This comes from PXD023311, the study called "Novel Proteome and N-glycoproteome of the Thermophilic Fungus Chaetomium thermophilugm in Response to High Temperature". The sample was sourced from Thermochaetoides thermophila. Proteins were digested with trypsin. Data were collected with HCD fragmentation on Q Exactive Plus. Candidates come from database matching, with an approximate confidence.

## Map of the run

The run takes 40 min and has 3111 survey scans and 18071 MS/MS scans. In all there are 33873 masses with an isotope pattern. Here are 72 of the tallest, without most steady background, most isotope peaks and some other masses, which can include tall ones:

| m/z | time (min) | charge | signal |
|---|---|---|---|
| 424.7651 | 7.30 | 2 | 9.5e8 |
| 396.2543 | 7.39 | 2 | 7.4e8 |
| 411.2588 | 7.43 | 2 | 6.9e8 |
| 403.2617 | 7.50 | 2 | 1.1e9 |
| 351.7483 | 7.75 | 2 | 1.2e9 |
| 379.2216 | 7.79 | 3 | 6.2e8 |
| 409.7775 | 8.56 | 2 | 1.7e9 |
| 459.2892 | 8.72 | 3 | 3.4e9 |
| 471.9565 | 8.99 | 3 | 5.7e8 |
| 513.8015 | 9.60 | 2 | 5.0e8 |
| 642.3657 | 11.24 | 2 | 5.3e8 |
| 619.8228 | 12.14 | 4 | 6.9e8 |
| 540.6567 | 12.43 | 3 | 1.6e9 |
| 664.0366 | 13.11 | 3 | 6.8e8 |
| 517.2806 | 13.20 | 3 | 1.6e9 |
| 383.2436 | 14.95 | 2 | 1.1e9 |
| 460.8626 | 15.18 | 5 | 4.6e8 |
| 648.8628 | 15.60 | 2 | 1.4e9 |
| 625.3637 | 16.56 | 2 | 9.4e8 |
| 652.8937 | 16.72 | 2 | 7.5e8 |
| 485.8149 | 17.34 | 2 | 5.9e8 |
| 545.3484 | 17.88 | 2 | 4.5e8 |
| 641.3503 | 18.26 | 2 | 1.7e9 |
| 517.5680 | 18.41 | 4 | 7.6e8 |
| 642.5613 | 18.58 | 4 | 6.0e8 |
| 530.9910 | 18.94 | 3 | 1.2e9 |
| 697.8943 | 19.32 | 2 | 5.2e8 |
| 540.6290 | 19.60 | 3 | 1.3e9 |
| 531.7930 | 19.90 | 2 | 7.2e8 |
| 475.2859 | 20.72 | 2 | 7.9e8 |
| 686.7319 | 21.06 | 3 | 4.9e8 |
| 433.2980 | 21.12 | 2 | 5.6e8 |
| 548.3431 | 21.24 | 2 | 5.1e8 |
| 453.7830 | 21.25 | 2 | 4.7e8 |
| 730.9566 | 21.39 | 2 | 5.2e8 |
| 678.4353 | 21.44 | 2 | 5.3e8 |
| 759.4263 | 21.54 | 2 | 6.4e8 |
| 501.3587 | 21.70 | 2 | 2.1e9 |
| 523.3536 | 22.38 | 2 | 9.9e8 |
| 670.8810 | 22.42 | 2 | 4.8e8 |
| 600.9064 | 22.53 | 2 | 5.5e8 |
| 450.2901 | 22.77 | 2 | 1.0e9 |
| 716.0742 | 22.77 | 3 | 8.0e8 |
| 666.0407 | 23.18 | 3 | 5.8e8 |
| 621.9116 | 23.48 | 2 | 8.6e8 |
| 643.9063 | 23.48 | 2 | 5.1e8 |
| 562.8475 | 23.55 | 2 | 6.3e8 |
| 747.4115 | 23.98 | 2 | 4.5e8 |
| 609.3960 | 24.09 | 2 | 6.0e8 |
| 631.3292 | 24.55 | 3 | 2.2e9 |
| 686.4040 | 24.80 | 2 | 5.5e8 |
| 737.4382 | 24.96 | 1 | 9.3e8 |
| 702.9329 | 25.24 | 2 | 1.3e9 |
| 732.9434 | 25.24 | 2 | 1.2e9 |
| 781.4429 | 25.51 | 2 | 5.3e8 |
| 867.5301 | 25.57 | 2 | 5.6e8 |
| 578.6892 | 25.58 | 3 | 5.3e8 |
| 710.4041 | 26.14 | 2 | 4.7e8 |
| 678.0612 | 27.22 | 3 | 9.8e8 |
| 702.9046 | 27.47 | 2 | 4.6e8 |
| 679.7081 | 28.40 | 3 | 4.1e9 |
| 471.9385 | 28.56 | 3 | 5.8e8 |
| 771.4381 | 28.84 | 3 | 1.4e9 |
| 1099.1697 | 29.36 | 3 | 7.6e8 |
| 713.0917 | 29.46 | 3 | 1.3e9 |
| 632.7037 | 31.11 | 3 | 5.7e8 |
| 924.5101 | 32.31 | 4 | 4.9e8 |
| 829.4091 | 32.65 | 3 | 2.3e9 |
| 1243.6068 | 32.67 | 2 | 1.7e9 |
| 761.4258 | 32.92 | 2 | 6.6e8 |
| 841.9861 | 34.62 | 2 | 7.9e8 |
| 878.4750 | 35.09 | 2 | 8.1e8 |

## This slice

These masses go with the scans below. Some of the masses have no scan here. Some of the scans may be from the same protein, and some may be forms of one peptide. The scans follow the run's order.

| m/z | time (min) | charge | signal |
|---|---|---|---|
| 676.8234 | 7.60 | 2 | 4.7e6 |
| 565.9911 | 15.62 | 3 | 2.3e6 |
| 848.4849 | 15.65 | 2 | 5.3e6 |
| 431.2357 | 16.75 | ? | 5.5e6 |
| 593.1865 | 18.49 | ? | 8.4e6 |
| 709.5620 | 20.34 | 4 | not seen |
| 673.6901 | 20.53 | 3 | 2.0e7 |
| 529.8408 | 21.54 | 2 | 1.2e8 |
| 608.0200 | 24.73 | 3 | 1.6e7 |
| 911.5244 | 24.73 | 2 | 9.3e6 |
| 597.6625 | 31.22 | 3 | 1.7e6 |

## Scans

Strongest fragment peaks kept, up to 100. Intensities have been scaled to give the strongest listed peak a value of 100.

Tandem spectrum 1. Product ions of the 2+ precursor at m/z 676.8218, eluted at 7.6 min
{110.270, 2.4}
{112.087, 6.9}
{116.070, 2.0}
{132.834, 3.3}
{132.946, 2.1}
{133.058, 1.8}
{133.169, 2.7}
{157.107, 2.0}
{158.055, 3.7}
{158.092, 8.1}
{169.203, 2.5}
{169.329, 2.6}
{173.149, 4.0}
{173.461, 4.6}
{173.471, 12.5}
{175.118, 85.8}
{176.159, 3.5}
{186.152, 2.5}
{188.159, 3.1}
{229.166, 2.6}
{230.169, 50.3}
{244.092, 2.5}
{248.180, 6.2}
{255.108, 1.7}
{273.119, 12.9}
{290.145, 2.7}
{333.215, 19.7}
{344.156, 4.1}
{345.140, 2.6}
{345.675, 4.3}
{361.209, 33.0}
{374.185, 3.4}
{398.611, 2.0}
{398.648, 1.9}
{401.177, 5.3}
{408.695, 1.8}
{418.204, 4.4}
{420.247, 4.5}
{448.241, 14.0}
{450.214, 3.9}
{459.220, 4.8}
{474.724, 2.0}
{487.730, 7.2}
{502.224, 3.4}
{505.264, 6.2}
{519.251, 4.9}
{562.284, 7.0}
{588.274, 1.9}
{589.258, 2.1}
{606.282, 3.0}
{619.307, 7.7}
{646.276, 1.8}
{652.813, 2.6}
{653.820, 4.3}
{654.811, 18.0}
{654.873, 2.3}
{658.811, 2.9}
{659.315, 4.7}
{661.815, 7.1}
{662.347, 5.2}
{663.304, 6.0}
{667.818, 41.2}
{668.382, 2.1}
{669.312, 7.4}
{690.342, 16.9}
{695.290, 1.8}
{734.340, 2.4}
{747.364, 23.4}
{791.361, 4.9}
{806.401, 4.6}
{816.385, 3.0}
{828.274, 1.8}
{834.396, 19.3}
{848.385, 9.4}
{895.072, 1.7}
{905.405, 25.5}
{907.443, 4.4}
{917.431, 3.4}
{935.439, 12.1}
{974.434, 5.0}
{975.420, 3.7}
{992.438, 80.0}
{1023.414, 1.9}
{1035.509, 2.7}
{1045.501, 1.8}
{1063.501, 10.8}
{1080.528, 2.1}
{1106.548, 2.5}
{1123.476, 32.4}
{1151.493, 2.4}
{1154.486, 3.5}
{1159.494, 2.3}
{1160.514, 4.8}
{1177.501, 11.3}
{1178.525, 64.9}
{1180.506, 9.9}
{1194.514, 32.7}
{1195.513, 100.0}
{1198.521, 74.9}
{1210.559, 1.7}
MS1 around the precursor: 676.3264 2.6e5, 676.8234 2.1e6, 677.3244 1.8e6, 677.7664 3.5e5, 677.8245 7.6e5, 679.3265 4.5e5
Fragment annotation: y(1) (175.118); y(12) (992.438); b(12) (1178.525); intact tag (230.169); precursor-18^2 (667.818); b(1) (361.209); y(11) (905.405); b(7) (747.364); a(1) (333.215); b(8) (834.396); b(6) (690.342); b(2) (448.241); y(2)-17 (273.119); b(9) (935.439); b(11) (1063.501); y(10) (848.385); y(1)-17 (158.092); b(5) (619.307); b(4) (562.284); immonium R-17 (112.087); b(3) (505.264); y(7) (663.304); y(4)-17 (401.177); a(6) (662.347); y(12)-18 (974.434); y(5) (519.251); y(9) (791.361); b(12)-18 (1160.514); a(8) (806.401); a(2) (420.247); a(9) (907.443); y(4) (418.204); y(3)-17 (344.156); y(5)-17 (502.224); b(9)-18 (917.431); b(8)-18 (816.385); y(6) (606.282); y(2) (290.145); a(11) (1035.509); int(TGAD) (345.140); int(GAD) (244.092); y(8) (734.340); y(6)-17 (589.258); y(1)-18 (157.107); y(6)-18 (588.274); y(7)-17 (646.276)
Sequence: (tmt)-MSGGGAGSTGADR (prob. 0.99)

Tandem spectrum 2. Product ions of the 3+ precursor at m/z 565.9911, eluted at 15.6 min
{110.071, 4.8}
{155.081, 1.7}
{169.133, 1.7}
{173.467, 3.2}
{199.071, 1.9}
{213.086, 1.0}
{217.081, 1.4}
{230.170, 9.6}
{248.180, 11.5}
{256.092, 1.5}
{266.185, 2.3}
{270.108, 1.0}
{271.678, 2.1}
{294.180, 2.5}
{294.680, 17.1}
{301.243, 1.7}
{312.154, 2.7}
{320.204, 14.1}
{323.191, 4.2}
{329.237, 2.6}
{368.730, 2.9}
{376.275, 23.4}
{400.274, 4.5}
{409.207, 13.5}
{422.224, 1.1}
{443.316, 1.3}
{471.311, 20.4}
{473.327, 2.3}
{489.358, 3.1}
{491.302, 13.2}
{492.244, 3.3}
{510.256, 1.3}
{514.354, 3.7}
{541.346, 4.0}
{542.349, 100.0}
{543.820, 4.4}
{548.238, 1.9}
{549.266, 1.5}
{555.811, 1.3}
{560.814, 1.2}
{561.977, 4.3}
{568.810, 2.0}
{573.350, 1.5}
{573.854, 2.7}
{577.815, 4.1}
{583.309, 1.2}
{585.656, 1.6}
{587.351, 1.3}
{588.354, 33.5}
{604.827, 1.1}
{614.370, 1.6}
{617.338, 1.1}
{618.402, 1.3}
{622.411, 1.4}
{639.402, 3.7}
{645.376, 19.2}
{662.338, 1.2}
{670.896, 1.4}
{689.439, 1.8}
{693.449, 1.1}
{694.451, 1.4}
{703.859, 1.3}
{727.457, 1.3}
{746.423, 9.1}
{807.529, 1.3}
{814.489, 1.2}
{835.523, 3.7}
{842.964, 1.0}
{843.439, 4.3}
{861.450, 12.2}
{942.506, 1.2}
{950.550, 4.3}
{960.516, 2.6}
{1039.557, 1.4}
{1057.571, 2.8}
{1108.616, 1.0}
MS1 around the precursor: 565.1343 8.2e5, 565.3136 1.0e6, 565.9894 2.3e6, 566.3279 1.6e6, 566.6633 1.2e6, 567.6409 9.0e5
Fragment annotation: b(4) (542.349); y(3) (588.354); y(1) (376.275); b(3) (471.311); y(4) (645.376); y(3)^2 (294.680); int(PPVD) (409.207); y(2) (491.302); y(6) (861.450); intact tag (230.170); y(5) (746.423); b(2) (400.274); b(8) (950.550); y(6)-18 (843.439); y(4)^2 (323.191); y(9)^2 (577.815); a(4) (514.354); b(5) (639.402); b(7) (835.523); y(8) (1057.571); int(PVD) (312.154); b(1) (329.237); y(7) (960.516); int(PPV) (294.180); y(9)-18^2 (568.810); int(DT-18) (199.071); int(GP) (155.081); a(1) (301.243); int(DT) (217.081); y(8)-18 (1039.557); a(3) (443.316); a(7) (807.529); int(PPVDT) (510.256); y(7)-18 (942.506); y(6)-18^2 (422.224); int(GPD) (270.108); b(10) (1108.616); int(PD) (213.086)
Sequence: (tmt)-VAAAPPVDTGPDK(tmt) (prob. 0.99)

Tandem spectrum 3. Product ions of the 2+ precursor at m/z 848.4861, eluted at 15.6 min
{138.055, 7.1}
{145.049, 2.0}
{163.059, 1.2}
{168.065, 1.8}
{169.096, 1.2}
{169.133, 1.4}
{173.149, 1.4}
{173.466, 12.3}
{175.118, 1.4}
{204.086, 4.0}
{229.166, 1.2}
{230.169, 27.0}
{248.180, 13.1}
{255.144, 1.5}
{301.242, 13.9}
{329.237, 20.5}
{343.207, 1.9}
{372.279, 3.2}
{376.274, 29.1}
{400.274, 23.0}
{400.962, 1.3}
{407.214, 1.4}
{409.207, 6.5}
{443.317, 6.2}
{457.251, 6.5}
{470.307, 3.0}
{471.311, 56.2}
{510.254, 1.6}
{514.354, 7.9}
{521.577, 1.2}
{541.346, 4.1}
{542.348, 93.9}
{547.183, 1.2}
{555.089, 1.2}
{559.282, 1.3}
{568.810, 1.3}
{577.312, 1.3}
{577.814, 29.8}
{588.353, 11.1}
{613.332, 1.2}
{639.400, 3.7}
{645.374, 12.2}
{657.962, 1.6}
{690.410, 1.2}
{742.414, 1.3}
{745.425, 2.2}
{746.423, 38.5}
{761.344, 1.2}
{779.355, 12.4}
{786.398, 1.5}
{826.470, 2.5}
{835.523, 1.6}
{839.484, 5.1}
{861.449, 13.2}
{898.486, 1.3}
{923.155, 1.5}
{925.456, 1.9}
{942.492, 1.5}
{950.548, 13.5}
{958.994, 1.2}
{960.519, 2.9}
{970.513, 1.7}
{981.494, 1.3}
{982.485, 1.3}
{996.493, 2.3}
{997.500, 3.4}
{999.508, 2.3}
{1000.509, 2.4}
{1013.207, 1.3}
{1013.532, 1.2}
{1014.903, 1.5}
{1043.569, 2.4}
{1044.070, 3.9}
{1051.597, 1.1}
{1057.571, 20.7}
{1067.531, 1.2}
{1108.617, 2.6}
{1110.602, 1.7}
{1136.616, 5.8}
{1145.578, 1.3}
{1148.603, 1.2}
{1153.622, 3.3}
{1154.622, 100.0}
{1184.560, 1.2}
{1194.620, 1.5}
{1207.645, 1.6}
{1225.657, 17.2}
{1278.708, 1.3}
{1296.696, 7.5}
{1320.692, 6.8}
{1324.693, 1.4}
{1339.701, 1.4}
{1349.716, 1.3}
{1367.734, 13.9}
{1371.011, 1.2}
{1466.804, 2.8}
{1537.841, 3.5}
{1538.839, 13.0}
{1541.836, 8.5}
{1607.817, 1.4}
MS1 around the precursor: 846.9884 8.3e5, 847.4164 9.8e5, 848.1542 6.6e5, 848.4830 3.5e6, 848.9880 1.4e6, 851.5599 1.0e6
The same neutral mass as scan 2, in a different charge state and at about the same time. Recurring here: that scan's y(1), y(3), y(4), y(5), y(6), y(7), y(8) and y(9)^2.
Fragment annotation: y(9) (1154.622); b(4) (542.348); b(3) (471.311); y(5) (746.423); y(9)^2 (577.814); y(1) (376.274); intact tag (230.169); b(2) (400.274); y(8) (1057.571); b(1) (329.237); y(10) (1225.657); y(12) (1367.734); a(1) (301.242); b(8) (950.548); y(6) (861.449); y(4) (645.374); y(3) (588.353); a(4) (514.354); y(11) (1296.696); b(12) (1320.692); int(PPVD) (409.207); a(3) (443.317); y(9)-18 (1136.616); precursor-18^2 (839.484); b(5) (639.400); a(2) (372.279); y(7) (960.519); b(10) (1108.617); int(PPVDT) (510.254); b(7) (835.523); y(10)-18 (1207.645); y(9)-18^2 (568.810); y(12)-18 (1349.716); int(AP) (169.096); y(10)^2 (613.332); b(9) (1051.597)
Sequence: (tmt)-VAAAPPVDTGPDK(tmt) (prob. 0.99)

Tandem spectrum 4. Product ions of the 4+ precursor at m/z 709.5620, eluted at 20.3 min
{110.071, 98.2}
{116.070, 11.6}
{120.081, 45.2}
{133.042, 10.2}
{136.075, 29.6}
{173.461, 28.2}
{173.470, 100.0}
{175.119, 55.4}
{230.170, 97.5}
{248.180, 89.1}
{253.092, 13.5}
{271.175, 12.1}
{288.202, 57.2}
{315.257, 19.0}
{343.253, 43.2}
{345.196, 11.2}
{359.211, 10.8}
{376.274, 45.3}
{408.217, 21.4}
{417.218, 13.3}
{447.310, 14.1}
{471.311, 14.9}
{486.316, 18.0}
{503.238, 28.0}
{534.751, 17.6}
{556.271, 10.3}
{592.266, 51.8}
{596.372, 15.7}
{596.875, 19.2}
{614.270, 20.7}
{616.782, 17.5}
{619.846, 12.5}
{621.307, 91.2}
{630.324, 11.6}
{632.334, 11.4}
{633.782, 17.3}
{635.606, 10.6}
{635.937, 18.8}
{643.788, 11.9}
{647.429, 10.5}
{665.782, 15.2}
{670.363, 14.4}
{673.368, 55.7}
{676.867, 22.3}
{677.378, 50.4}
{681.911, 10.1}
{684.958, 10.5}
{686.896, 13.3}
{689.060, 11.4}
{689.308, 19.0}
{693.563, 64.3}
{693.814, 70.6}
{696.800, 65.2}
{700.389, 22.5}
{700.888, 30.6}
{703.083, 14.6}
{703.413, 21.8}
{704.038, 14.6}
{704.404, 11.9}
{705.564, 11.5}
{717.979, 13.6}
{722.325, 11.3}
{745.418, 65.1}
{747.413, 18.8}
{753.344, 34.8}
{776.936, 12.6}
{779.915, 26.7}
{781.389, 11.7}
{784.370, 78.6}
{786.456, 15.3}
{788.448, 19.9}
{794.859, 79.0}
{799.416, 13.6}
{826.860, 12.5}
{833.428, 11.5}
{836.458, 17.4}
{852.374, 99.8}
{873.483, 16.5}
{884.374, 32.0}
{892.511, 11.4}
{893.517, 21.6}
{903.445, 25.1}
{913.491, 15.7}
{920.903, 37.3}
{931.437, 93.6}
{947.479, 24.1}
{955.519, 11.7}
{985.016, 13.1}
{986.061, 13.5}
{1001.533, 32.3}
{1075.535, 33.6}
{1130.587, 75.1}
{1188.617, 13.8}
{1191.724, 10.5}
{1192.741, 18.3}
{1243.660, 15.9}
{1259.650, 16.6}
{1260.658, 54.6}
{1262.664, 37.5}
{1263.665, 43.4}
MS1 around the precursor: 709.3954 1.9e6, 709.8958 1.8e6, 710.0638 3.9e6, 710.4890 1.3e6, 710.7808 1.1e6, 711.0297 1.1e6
Fragment annotation: y(14)-64^2 (852.374); immonium H (110.071); intact tag (230.170); b(5) (931.437); b(3) (621.307); y(13)-64^2 (794.859); b(4) (784.370); precursor-64^4 13C (693.814); y(11)^2 (696.800); precursor-64^4 (693.563); y(1) (175.119); b(7)^2 (592.266); immonium F (120.081); y(12)^2 (753.344); y(14)^2 (884.374); immonium Y (136.075); y(4) (503.238); a(5) (903.445); y(7)^2 (408.217); y(15)^3 13C (635.937); b(6)^2 (534.751); y(10)^2 (616.782); b(8)^2 (665.782); y(13)^2 (826.860); b(9)^2 (722.325); b(1) (359.211); y(15)^3 (635.606); immonium C(cam) (133.042)
Sequence: (tmt)-EFDYFHDM(ox)IC(cam)C(cam)QEGVRPAC(cam)R (prob. 0.99)

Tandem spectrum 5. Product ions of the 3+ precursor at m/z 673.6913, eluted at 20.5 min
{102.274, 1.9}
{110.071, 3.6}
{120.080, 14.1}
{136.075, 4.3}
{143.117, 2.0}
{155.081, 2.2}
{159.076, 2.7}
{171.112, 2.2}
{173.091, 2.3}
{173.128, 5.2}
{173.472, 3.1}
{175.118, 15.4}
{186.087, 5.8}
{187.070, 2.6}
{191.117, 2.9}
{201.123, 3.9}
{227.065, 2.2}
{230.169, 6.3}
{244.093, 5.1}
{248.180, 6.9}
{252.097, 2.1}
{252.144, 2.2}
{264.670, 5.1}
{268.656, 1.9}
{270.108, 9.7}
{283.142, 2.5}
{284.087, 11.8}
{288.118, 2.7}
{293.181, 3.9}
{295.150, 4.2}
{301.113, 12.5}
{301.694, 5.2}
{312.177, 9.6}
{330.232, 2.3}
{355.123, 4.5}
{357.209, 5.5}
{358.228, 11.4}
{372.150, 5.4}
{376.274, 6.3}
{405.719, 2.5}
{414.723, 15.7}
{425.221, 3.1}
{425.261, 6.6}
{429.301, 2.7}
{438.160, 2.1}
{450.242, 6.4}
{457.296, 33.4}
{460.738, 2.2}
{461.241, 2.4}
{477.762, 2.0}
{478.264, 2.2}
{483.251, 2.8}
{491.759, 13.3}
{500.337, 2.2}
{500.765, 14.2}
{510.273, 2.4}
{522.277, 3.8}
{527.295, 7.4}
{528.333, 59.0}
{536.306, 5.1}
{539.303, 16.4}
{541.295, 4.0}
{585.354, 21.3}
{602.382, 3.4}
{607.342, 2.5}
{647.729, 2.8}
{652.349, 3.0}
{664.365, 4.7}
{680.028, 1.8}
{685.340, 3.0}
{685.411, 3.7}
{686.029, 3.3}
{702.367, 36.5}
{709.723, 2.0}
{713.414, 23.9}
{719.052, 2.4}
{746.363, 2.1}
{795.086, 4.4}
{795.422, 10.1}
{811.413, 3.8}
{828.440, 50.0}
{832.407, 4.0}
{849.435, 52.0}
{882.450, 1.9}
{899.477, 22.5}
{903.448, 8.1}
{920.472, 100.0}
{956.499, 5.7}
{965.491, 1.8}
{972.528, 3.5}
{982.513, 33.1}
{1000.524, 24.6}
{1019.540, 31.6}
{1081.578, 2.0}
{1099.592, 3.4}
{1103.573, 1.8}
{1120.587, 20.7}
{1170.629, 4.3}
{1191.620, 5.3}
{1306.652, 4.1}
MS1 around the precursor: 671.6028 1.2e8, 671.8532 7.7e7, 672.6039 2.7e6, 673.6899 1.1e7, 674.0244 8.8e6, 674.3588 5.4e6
Fragment annotation: y(7) (920.472); b(3) (528.333); y(6) (849.435); b(6) (828.440); y(5) (702.367); b(2) (457.296); b(8)-18 (982.513); y(8) (1019.540); b(8) (1000.524); b(5) (713.414); b(7) (899.477); b(4) (585.354); y(9) (1120.587); y(4) (539.303); y(1) (175.118); immonium F (120.080); int(GQD) (301.113); b(1) (358.228); int(DAT-18) (270.108); y(2) (312.177); y(7)-17 (903.448); y(3) (425.261); intact tag (230.169); int(GQ) (186.087); int(AGQD) (372.150); y(10) (1191.620); int(TV-28) (173.128); int(QD) (244.093); immonium Y (136.075); b(10) (1170.629); y(2)-17 (295.150); y(11) (1306.652); y(6)-17 (832.407); int(TV) (201.123); y(4)-17 (522.277); b(6)-17 (811.413); immonium H (110.071); a(8) (972.528); b(9) (1099.592); y(6)^2 (425.221); y(5)-17 (685.340); a(2) (429.301); int(DA-28) (159.076); int(DAT) (288.118); int(DA) (187.070); y(8)^2 (510.273); y(7)^2 13C (461.241); int(AT) (173.091); a(1) (330.232); int(VA) (171.112); a(3) (500.337); y(7)^2 (460.738); int(AT-18) (155.081); y(13)^2 (746.363); b(9)-18 (1081.578); int(VA-28) (143.117); b(7)-17 (882.450)
Sequence: (tmt)-QVAGQDATVAFYNLHR (prob. 0.99)

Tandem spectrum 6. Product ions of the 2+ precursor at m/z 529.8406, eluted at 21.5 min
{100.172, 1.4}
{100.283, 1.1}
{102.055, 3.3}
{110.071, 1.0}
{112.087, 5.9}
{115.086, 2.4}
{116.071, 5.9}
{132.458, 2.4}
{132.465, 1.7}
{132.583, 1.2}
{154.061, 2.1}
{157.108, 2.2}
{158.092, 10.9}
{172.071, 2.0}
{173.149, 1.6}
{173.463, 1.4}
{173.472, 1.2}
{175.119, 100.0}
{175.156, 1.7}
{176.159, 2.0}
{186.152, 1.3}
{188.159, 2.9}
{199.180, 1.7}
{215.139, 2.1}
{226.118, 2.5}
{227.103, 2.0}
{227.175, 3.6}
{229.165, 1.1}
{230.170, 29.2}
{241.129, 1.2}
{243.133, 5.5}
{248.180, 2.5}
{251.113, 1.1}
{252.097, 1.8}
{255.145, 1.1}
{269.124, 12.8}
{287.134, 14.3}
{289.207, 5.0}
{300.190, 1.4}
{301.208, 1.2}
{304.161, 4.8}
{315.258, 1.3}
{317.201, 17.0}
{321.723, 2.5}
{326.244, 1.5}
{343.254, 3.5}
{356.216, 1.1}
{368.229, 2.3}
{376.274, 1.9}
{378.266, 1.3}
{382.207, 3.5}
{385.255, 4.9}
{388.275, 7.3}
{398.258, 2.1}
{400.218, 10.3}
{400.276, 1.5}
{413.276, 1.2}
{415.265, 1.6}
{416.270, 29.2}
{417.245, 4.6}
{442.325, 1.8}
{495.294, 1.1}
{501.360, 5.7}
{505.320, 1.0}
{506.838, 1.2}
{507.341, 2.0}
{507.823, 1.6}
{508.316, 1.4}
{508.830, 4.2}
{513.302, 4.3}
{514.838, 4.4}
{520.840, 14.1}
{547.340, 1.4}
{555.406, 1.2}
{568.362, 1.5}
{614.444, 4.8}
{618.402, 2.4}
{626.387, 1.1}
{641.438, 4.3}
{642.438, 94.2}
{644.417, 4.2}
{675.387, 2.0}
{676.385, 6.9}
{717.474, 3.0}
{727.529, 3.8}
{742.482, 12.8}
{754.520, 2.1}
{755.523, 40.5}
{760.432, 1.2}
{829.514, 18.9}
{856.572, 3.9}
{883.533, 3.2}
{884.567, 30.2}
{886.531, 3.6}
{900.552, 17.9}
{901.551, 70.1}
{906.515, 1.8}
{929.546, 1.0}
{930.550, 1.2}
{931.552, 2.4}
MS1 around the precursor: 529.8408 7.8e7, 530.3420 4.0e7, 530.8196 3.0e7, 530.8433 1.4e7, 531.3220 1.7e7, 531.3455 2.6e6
Fragment annotation: y(1) (175.119); b(4) (642.438); b(5) (755.523); b(6) (884.567); b(2) (416.270); intact tag (230.170); b(1) (317.201); y(2)-17 (287.134); precursor-18^2 (520.840); y(6) (742.482); y(1)-17 (158.092); y(3)-17 (400.218); a(2) (388.275); immonium R-17 (112.087); a(3) (501.360); int(IE) (243.133); a(1) (289.207); y(2) (304.161); a(4) (614.444); y(3) (417.245); y(4)-17 (513.302); a(6) (856.572); a(5) (727.529); int(LL) (227.175); immonium E (102.055); y(1)-18 (157.108); int(IE-28) (215.139); b(2)-18 (398.258); int(LL-28) (199.180); int(VLL) (326.244); int(LIE) (356.216); y(5)-17 (626.387)
Sequence: (tmt)-SVLLIER (prob. 0.50); (tmt)-SVILLER (prob. 0.35); something else (prob. 0.15)
Looks chimeric with: (tmt)-AVFEPLR, 2+, precursor 530.82. Ions: y(3) (385.255); b(2) (400.276); b(3) (547.340); b(4) (676.385); y(6) (760.432)

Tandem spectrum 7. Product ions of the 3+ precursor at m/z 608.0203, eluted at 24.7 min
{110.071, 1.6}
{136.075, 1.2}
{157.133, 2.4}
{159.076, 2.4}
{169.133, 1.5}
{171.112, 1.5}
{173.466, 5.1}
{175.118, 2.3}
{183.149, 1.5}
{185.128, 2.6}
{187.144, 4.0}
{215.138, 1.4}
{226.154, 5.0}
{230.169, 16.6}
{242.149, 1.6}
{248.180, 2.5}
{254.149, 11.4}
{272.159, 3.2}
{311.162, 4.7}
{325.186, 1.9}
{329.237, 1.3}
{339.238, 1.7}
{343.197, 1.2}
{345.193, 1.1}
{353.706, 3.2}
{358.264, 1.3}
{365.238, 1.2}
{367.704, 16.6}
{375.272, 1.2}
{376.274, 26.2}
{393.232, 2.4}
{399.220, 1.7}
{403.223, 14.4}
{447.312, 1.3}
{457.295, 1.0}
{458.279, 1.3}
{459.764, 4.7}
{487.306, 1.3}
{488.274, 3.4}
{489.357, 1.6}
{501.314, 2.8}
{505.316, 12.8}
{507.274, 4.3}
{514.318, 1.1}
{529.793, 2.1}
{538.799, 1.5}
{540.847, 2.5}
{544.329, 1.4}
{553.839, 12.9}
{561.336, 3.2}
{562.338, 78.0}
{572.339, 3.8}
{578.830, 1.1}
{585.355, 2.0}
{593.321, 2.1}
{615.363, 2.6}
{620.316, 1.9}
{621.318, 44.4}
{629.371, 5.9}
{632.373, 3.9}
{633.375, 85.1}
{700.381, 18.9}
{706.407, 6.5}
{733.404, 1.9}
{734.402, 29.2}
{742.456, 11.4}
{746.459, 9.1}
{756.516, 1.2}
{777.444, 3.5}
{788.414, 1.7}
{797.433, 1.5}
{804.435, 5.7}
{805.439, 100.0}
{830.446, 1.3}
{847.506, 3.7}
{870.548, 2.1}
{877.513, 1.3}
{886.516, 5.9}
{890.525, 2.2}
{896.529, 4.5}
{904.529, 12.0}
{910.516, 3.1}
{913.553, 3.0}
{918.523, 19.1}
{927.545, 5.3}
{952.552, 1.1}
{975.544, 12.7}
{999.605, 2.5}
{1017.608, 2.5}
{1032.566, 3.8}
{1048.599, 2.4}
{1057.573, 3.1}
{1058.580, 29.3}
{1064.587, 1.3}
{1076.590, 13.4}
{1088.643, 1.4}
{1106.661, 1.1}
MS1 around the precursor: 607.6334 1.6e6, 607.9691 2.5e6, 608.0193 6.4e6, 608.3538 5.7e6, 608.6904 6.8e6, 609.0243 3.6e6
Fragment annotation: b(5) (805.439); y(4) (633.375); y(3) (562.338); b(3) (621.318); b(8)-18 (1058.580); b(4) (734.402); y(1) (376.274); b(6) (918.523); intact tag (230.169); b(8) (1076.590); y(2) (505.316); b(7) (975.544); y(7) (904.529); int(IGT-18) (254.149); y(5) (746.459); y(12)-18^2 (706.407); y(7)-18 (886.516); b(2) (507.274); int(TI-28) (187.144); y(6) (847.506); a(5) (777.444); int(IGT) (272.159); y(4)-18 (615.363); int(LA) (185.128); y(8)-18 (999.605); y(8) (1017.608); a(8) (1048.599); b(1) (393.232); int(LA-28) (157.133); int(GT) (159.076); a(6) (890.525); a(3) (593.321); b(5)-17 (788.414); int(AIG) (242.149); int(IG) (171.112); y(9) (1088.643); int(TI) (215.138); y(3)-18 (544.329); y(1)-18 (358.264); y(2)-18 (487.306); immonium Y (136.075); int(AIGT) (343.197); a(1) (365.238)
Sequence: (tmt)-YNNLAIGTIAGEK(tmt) (prob. 0.99)

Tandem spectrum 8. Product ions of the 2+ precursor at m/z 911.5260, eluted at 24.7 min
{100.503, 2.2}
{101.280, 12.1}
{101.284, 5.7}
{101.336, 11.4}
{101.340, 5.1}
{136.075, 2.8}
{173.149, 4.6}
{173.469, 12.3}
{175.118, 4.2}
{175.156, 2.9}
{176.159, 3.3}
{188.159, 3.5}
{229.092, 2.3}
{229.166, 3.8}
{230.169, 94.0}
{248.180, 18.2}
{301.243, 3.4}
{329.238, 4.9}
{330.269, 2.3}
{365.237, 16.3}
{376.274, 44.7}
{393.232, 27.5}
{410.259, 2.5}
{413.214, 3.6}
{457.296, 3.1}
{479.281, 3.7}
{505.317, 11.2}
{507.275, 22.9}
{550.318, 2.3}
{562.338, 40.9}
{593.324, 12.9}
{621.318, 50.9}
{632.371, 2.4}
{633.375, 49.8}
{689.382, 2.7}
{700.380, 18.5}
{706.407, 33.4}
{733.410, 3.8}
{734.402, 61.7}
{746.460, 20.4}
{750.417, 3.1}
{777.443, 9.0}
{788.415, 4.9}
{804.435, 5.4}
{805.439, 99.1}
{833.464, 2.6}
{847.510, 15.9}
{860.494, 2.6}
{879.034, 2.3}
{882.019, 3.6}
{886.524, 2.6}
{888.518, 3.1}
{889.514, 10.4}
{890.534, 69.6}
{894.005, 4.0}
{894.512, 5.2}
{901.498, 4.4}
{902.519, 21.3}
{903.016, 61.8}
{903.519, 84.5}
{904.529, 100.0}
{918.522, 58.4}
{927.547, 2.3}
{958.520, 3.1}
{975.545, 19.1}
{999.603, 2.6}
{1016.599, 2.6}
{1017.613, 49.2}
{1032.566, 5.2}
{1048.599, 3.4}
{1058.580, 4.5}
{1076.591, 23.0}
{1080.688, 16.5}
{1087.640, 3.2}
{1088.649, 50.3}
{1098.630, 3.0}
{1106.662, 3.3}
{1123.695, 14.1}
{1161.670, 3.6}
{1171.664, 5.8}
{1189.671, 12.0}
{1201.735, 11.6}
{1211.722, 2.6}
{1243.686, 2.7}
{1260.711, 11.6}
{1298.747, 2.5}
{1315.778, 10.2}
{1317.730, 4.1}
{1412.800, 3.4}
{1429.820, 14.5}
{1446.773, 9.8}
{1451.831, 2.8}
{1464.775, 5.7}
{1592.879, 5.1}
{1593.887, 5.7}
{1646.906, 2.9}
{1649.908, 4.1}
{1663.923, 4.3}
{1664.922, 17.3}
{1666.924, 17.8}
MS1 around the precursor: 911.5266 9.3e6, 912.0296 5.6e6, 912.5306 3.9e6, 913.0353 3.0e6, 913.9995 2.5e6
The same neutral mass as scan 7, in a different charge state and at about the same time. Recurring here: that scan's y(2), y(3), y(4), y(5), y(6), y(7), y(8) and y(9).
Fragment annotation: y(7) (904.529); b(5) (805.439); intact tag (230.169); precursor-17^2 13C (903.519); a(6) (890.534); precursor-17^2 (903.016); b(4) (734.402); b(6) (918.522); b(3) (621.318); y(9) (1088.649); y(4) (633.375); y(8) (1017.613); y(1) (376.274); y(3) (562.338); y(12)-18^2 (706.407); b(1) (393.232); b(8) (1076.591); b(2) (507.275); precursor-18^2 (902.519); y(5) (746.460); b(7) (975.545); a(1) (365.237); y(6) (847.510); y(12) (1429.820); a(3) (593.324); b(9) (1189.671); b(10) (1260.711); y(10) (1201.735); y(2) (505.317); y(11) (1315.778); b(12) (1446.773); a(5) (777.443); b(9)-18 (1171.664); b(5)-17 (788.415); b(8)-18 (1058.580); b(6)-17 (901.498); b(11) (1317.730); a(2) (479.281); int(NNLA) (413.214); y(12)-17 (1412.800); a(8) (1048.599); b(7)-17 (958.520); immonium Y (136.075); b(10)-17 (1243.686); y(7)-18 (886.524); y(8)-18 (999.603); y(11)-17 (1298.747); int(NN) (229.092)
Sequence: (tmt)-YNNLAIGTIAGEK(tmt) (prob. 0.99)

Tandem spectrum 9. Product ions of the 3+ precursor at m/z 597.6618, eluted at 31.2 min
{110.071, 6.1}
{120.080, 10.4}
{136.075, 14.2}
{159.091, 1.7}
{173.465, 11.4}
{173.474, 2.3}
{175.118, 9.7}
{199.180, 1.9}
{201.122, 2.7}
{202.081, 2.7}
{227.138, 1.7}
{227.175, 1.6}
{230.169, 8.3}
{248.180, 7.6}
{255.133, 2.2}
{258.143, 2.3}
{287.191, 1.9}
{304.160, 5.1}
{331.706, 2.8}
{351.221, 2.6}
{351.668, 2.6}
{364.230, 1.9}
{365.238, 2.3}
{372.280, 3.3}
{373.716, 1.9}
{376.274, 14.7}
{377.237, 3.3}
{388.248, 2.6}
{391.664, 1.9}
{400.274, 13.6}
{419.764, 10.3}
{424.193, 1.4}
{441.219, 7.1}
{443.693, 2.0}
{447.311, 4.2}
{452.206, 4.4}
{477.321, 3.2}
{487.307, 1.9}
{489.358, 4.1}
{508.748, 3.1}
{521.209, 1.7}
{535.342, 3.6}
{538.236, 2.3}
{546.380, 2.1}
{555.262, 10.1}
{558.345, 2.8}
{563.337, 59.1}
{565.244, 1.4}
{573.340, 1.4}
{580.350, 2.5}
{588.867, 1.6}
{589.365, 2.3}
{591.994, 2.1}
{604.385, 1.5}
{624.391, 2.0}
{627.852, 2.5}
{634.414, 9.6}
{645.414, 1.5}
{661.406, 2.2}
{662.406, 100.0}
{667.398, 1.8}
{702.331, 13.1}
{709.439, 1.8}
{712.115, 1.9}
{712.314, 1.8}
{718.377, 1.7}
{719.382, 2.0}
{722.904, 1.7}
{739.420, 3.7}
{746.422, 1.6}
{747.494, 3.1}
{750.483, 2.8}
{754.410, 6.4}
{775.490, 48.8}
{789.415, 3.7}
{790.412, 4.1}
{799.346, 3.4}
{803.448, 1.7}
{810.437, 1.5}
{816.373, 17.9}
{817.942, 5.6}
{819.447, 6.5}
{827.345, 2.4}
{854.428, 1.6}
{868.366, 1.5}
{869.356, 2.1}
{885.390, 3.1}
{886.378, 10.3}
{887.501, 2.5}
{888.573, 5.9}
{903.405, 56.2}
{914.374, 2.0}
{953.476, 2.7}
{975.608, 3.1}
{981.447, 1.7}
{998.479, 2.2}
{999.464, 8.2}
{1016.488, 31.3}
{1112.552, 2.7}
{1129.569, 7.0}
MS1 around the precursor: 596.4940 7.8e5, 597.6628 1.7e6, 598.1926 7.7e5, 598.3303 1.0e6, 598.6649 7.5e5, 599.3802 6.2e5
Fragment annotation: b(4) (662.406); b(3) (563.337); y(7) (903.405); b(5) (775.490); y(8) (1016.488); y(6) (816.373); immonium Y (136.075); b(2) (400.274); y(5) (702.331); immonium F (120.080); y(7)-17 (886.378); y(4) (555.262); y(1) (175.118); a(4) (634.414); intact tag (230.169); y(8)-17 (999.464); y(3) (441.219); y(9) (1129.569); immonium H (110.071); b(6) (888.573); y(2) (304.160); y(7)^2 (452.206); a(3) (535.342); y(6)-17 (799.346); a(2) (372.280); y(7)-18 (885.390); a(5) (747.494); y(8)^2 (508.748); b(7) (975.608); int(SN) (202.081); y(9)-17 (1112.552); int(LS) (201.122); y(5)^2 (351.668); y(4)-17 (538.236); y(8)-18 (998.479); y(7)-17^2 (443.693); int(IL-28) (199.180); b(1) (287.191); int(IL) (227.175); y(3)-17 (424.193)
Sequence: (tmt)-GIYVILSNFNHER (prob. 0.99)

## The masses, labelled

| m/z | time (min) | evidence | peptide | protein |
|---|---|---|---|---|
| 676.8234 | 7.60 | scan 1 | (tmt)-MSGGGAGSTGADR | Uncharacterized protein (G0S5R9) |
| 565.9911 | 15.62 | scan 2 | (tmt)-VAAAPPVDTGPDK(tmt) | Uncharacterized protein (G0S5R9) |
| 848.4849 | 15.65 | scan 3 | (tmt)-VAAAPPVDTGPDK(tmt) | Uncharacterized protein (G0S5R9) |
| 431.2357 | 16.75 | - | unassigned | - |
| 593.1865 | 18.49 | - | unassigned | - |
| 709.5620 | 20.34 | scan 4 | (tmt)-EFDYFHDM(ox)IC(cam)C(cam)QEGVRPAC(cam)R | Acyl-CoA dehydrogenase-like protein (G0SED4) |
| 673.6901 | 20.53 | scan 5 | (tmt)-QVAGQDATVAFYNLHR | Acyl-CoA dehydrogenase-like protein (G0SED4) |
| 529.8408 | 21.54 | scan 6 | (tmt)-SVLLIER (I or L uncertain) | Acyl-CoA dehydrogenase-like protein (G0SED4) |
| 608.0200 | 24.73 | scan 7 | (tmt)-YNNLAIGTIAGEK(tmt) | Acyl-CoA dehydrogenase-like protein (G0SED4) |
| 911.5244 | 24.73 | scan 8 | (tmt)-YNNLAIGTIAGEK(tmt) | Acyl-CoA dehydrogenase-like protein (G0SED4) |
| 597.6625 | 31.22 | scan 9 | (tmt)-GIYVILSNFNHER | Acyl-CoA dehydrogenase-like protein (G0SED4) |

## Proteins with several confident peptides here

- Scans 1, 2 and 3: 2 peptides of Uncharacterized protein (CTHT_0033390, G0S5R9, Chaetomium thermophilum). These scans cover residues 183-195 and 374-386 of its 885 residues.
- Scans 4, 5, 6, 7, 8 and 9: 5 peptides of Acyl-CoA dehydrogenase-like protein (CTHT_0063350, G0SED4, Chaetomium thermophilum). These scans cover residues 53-68, 75-87, 189-208, 307-313 and 354-366 of its 519 residues.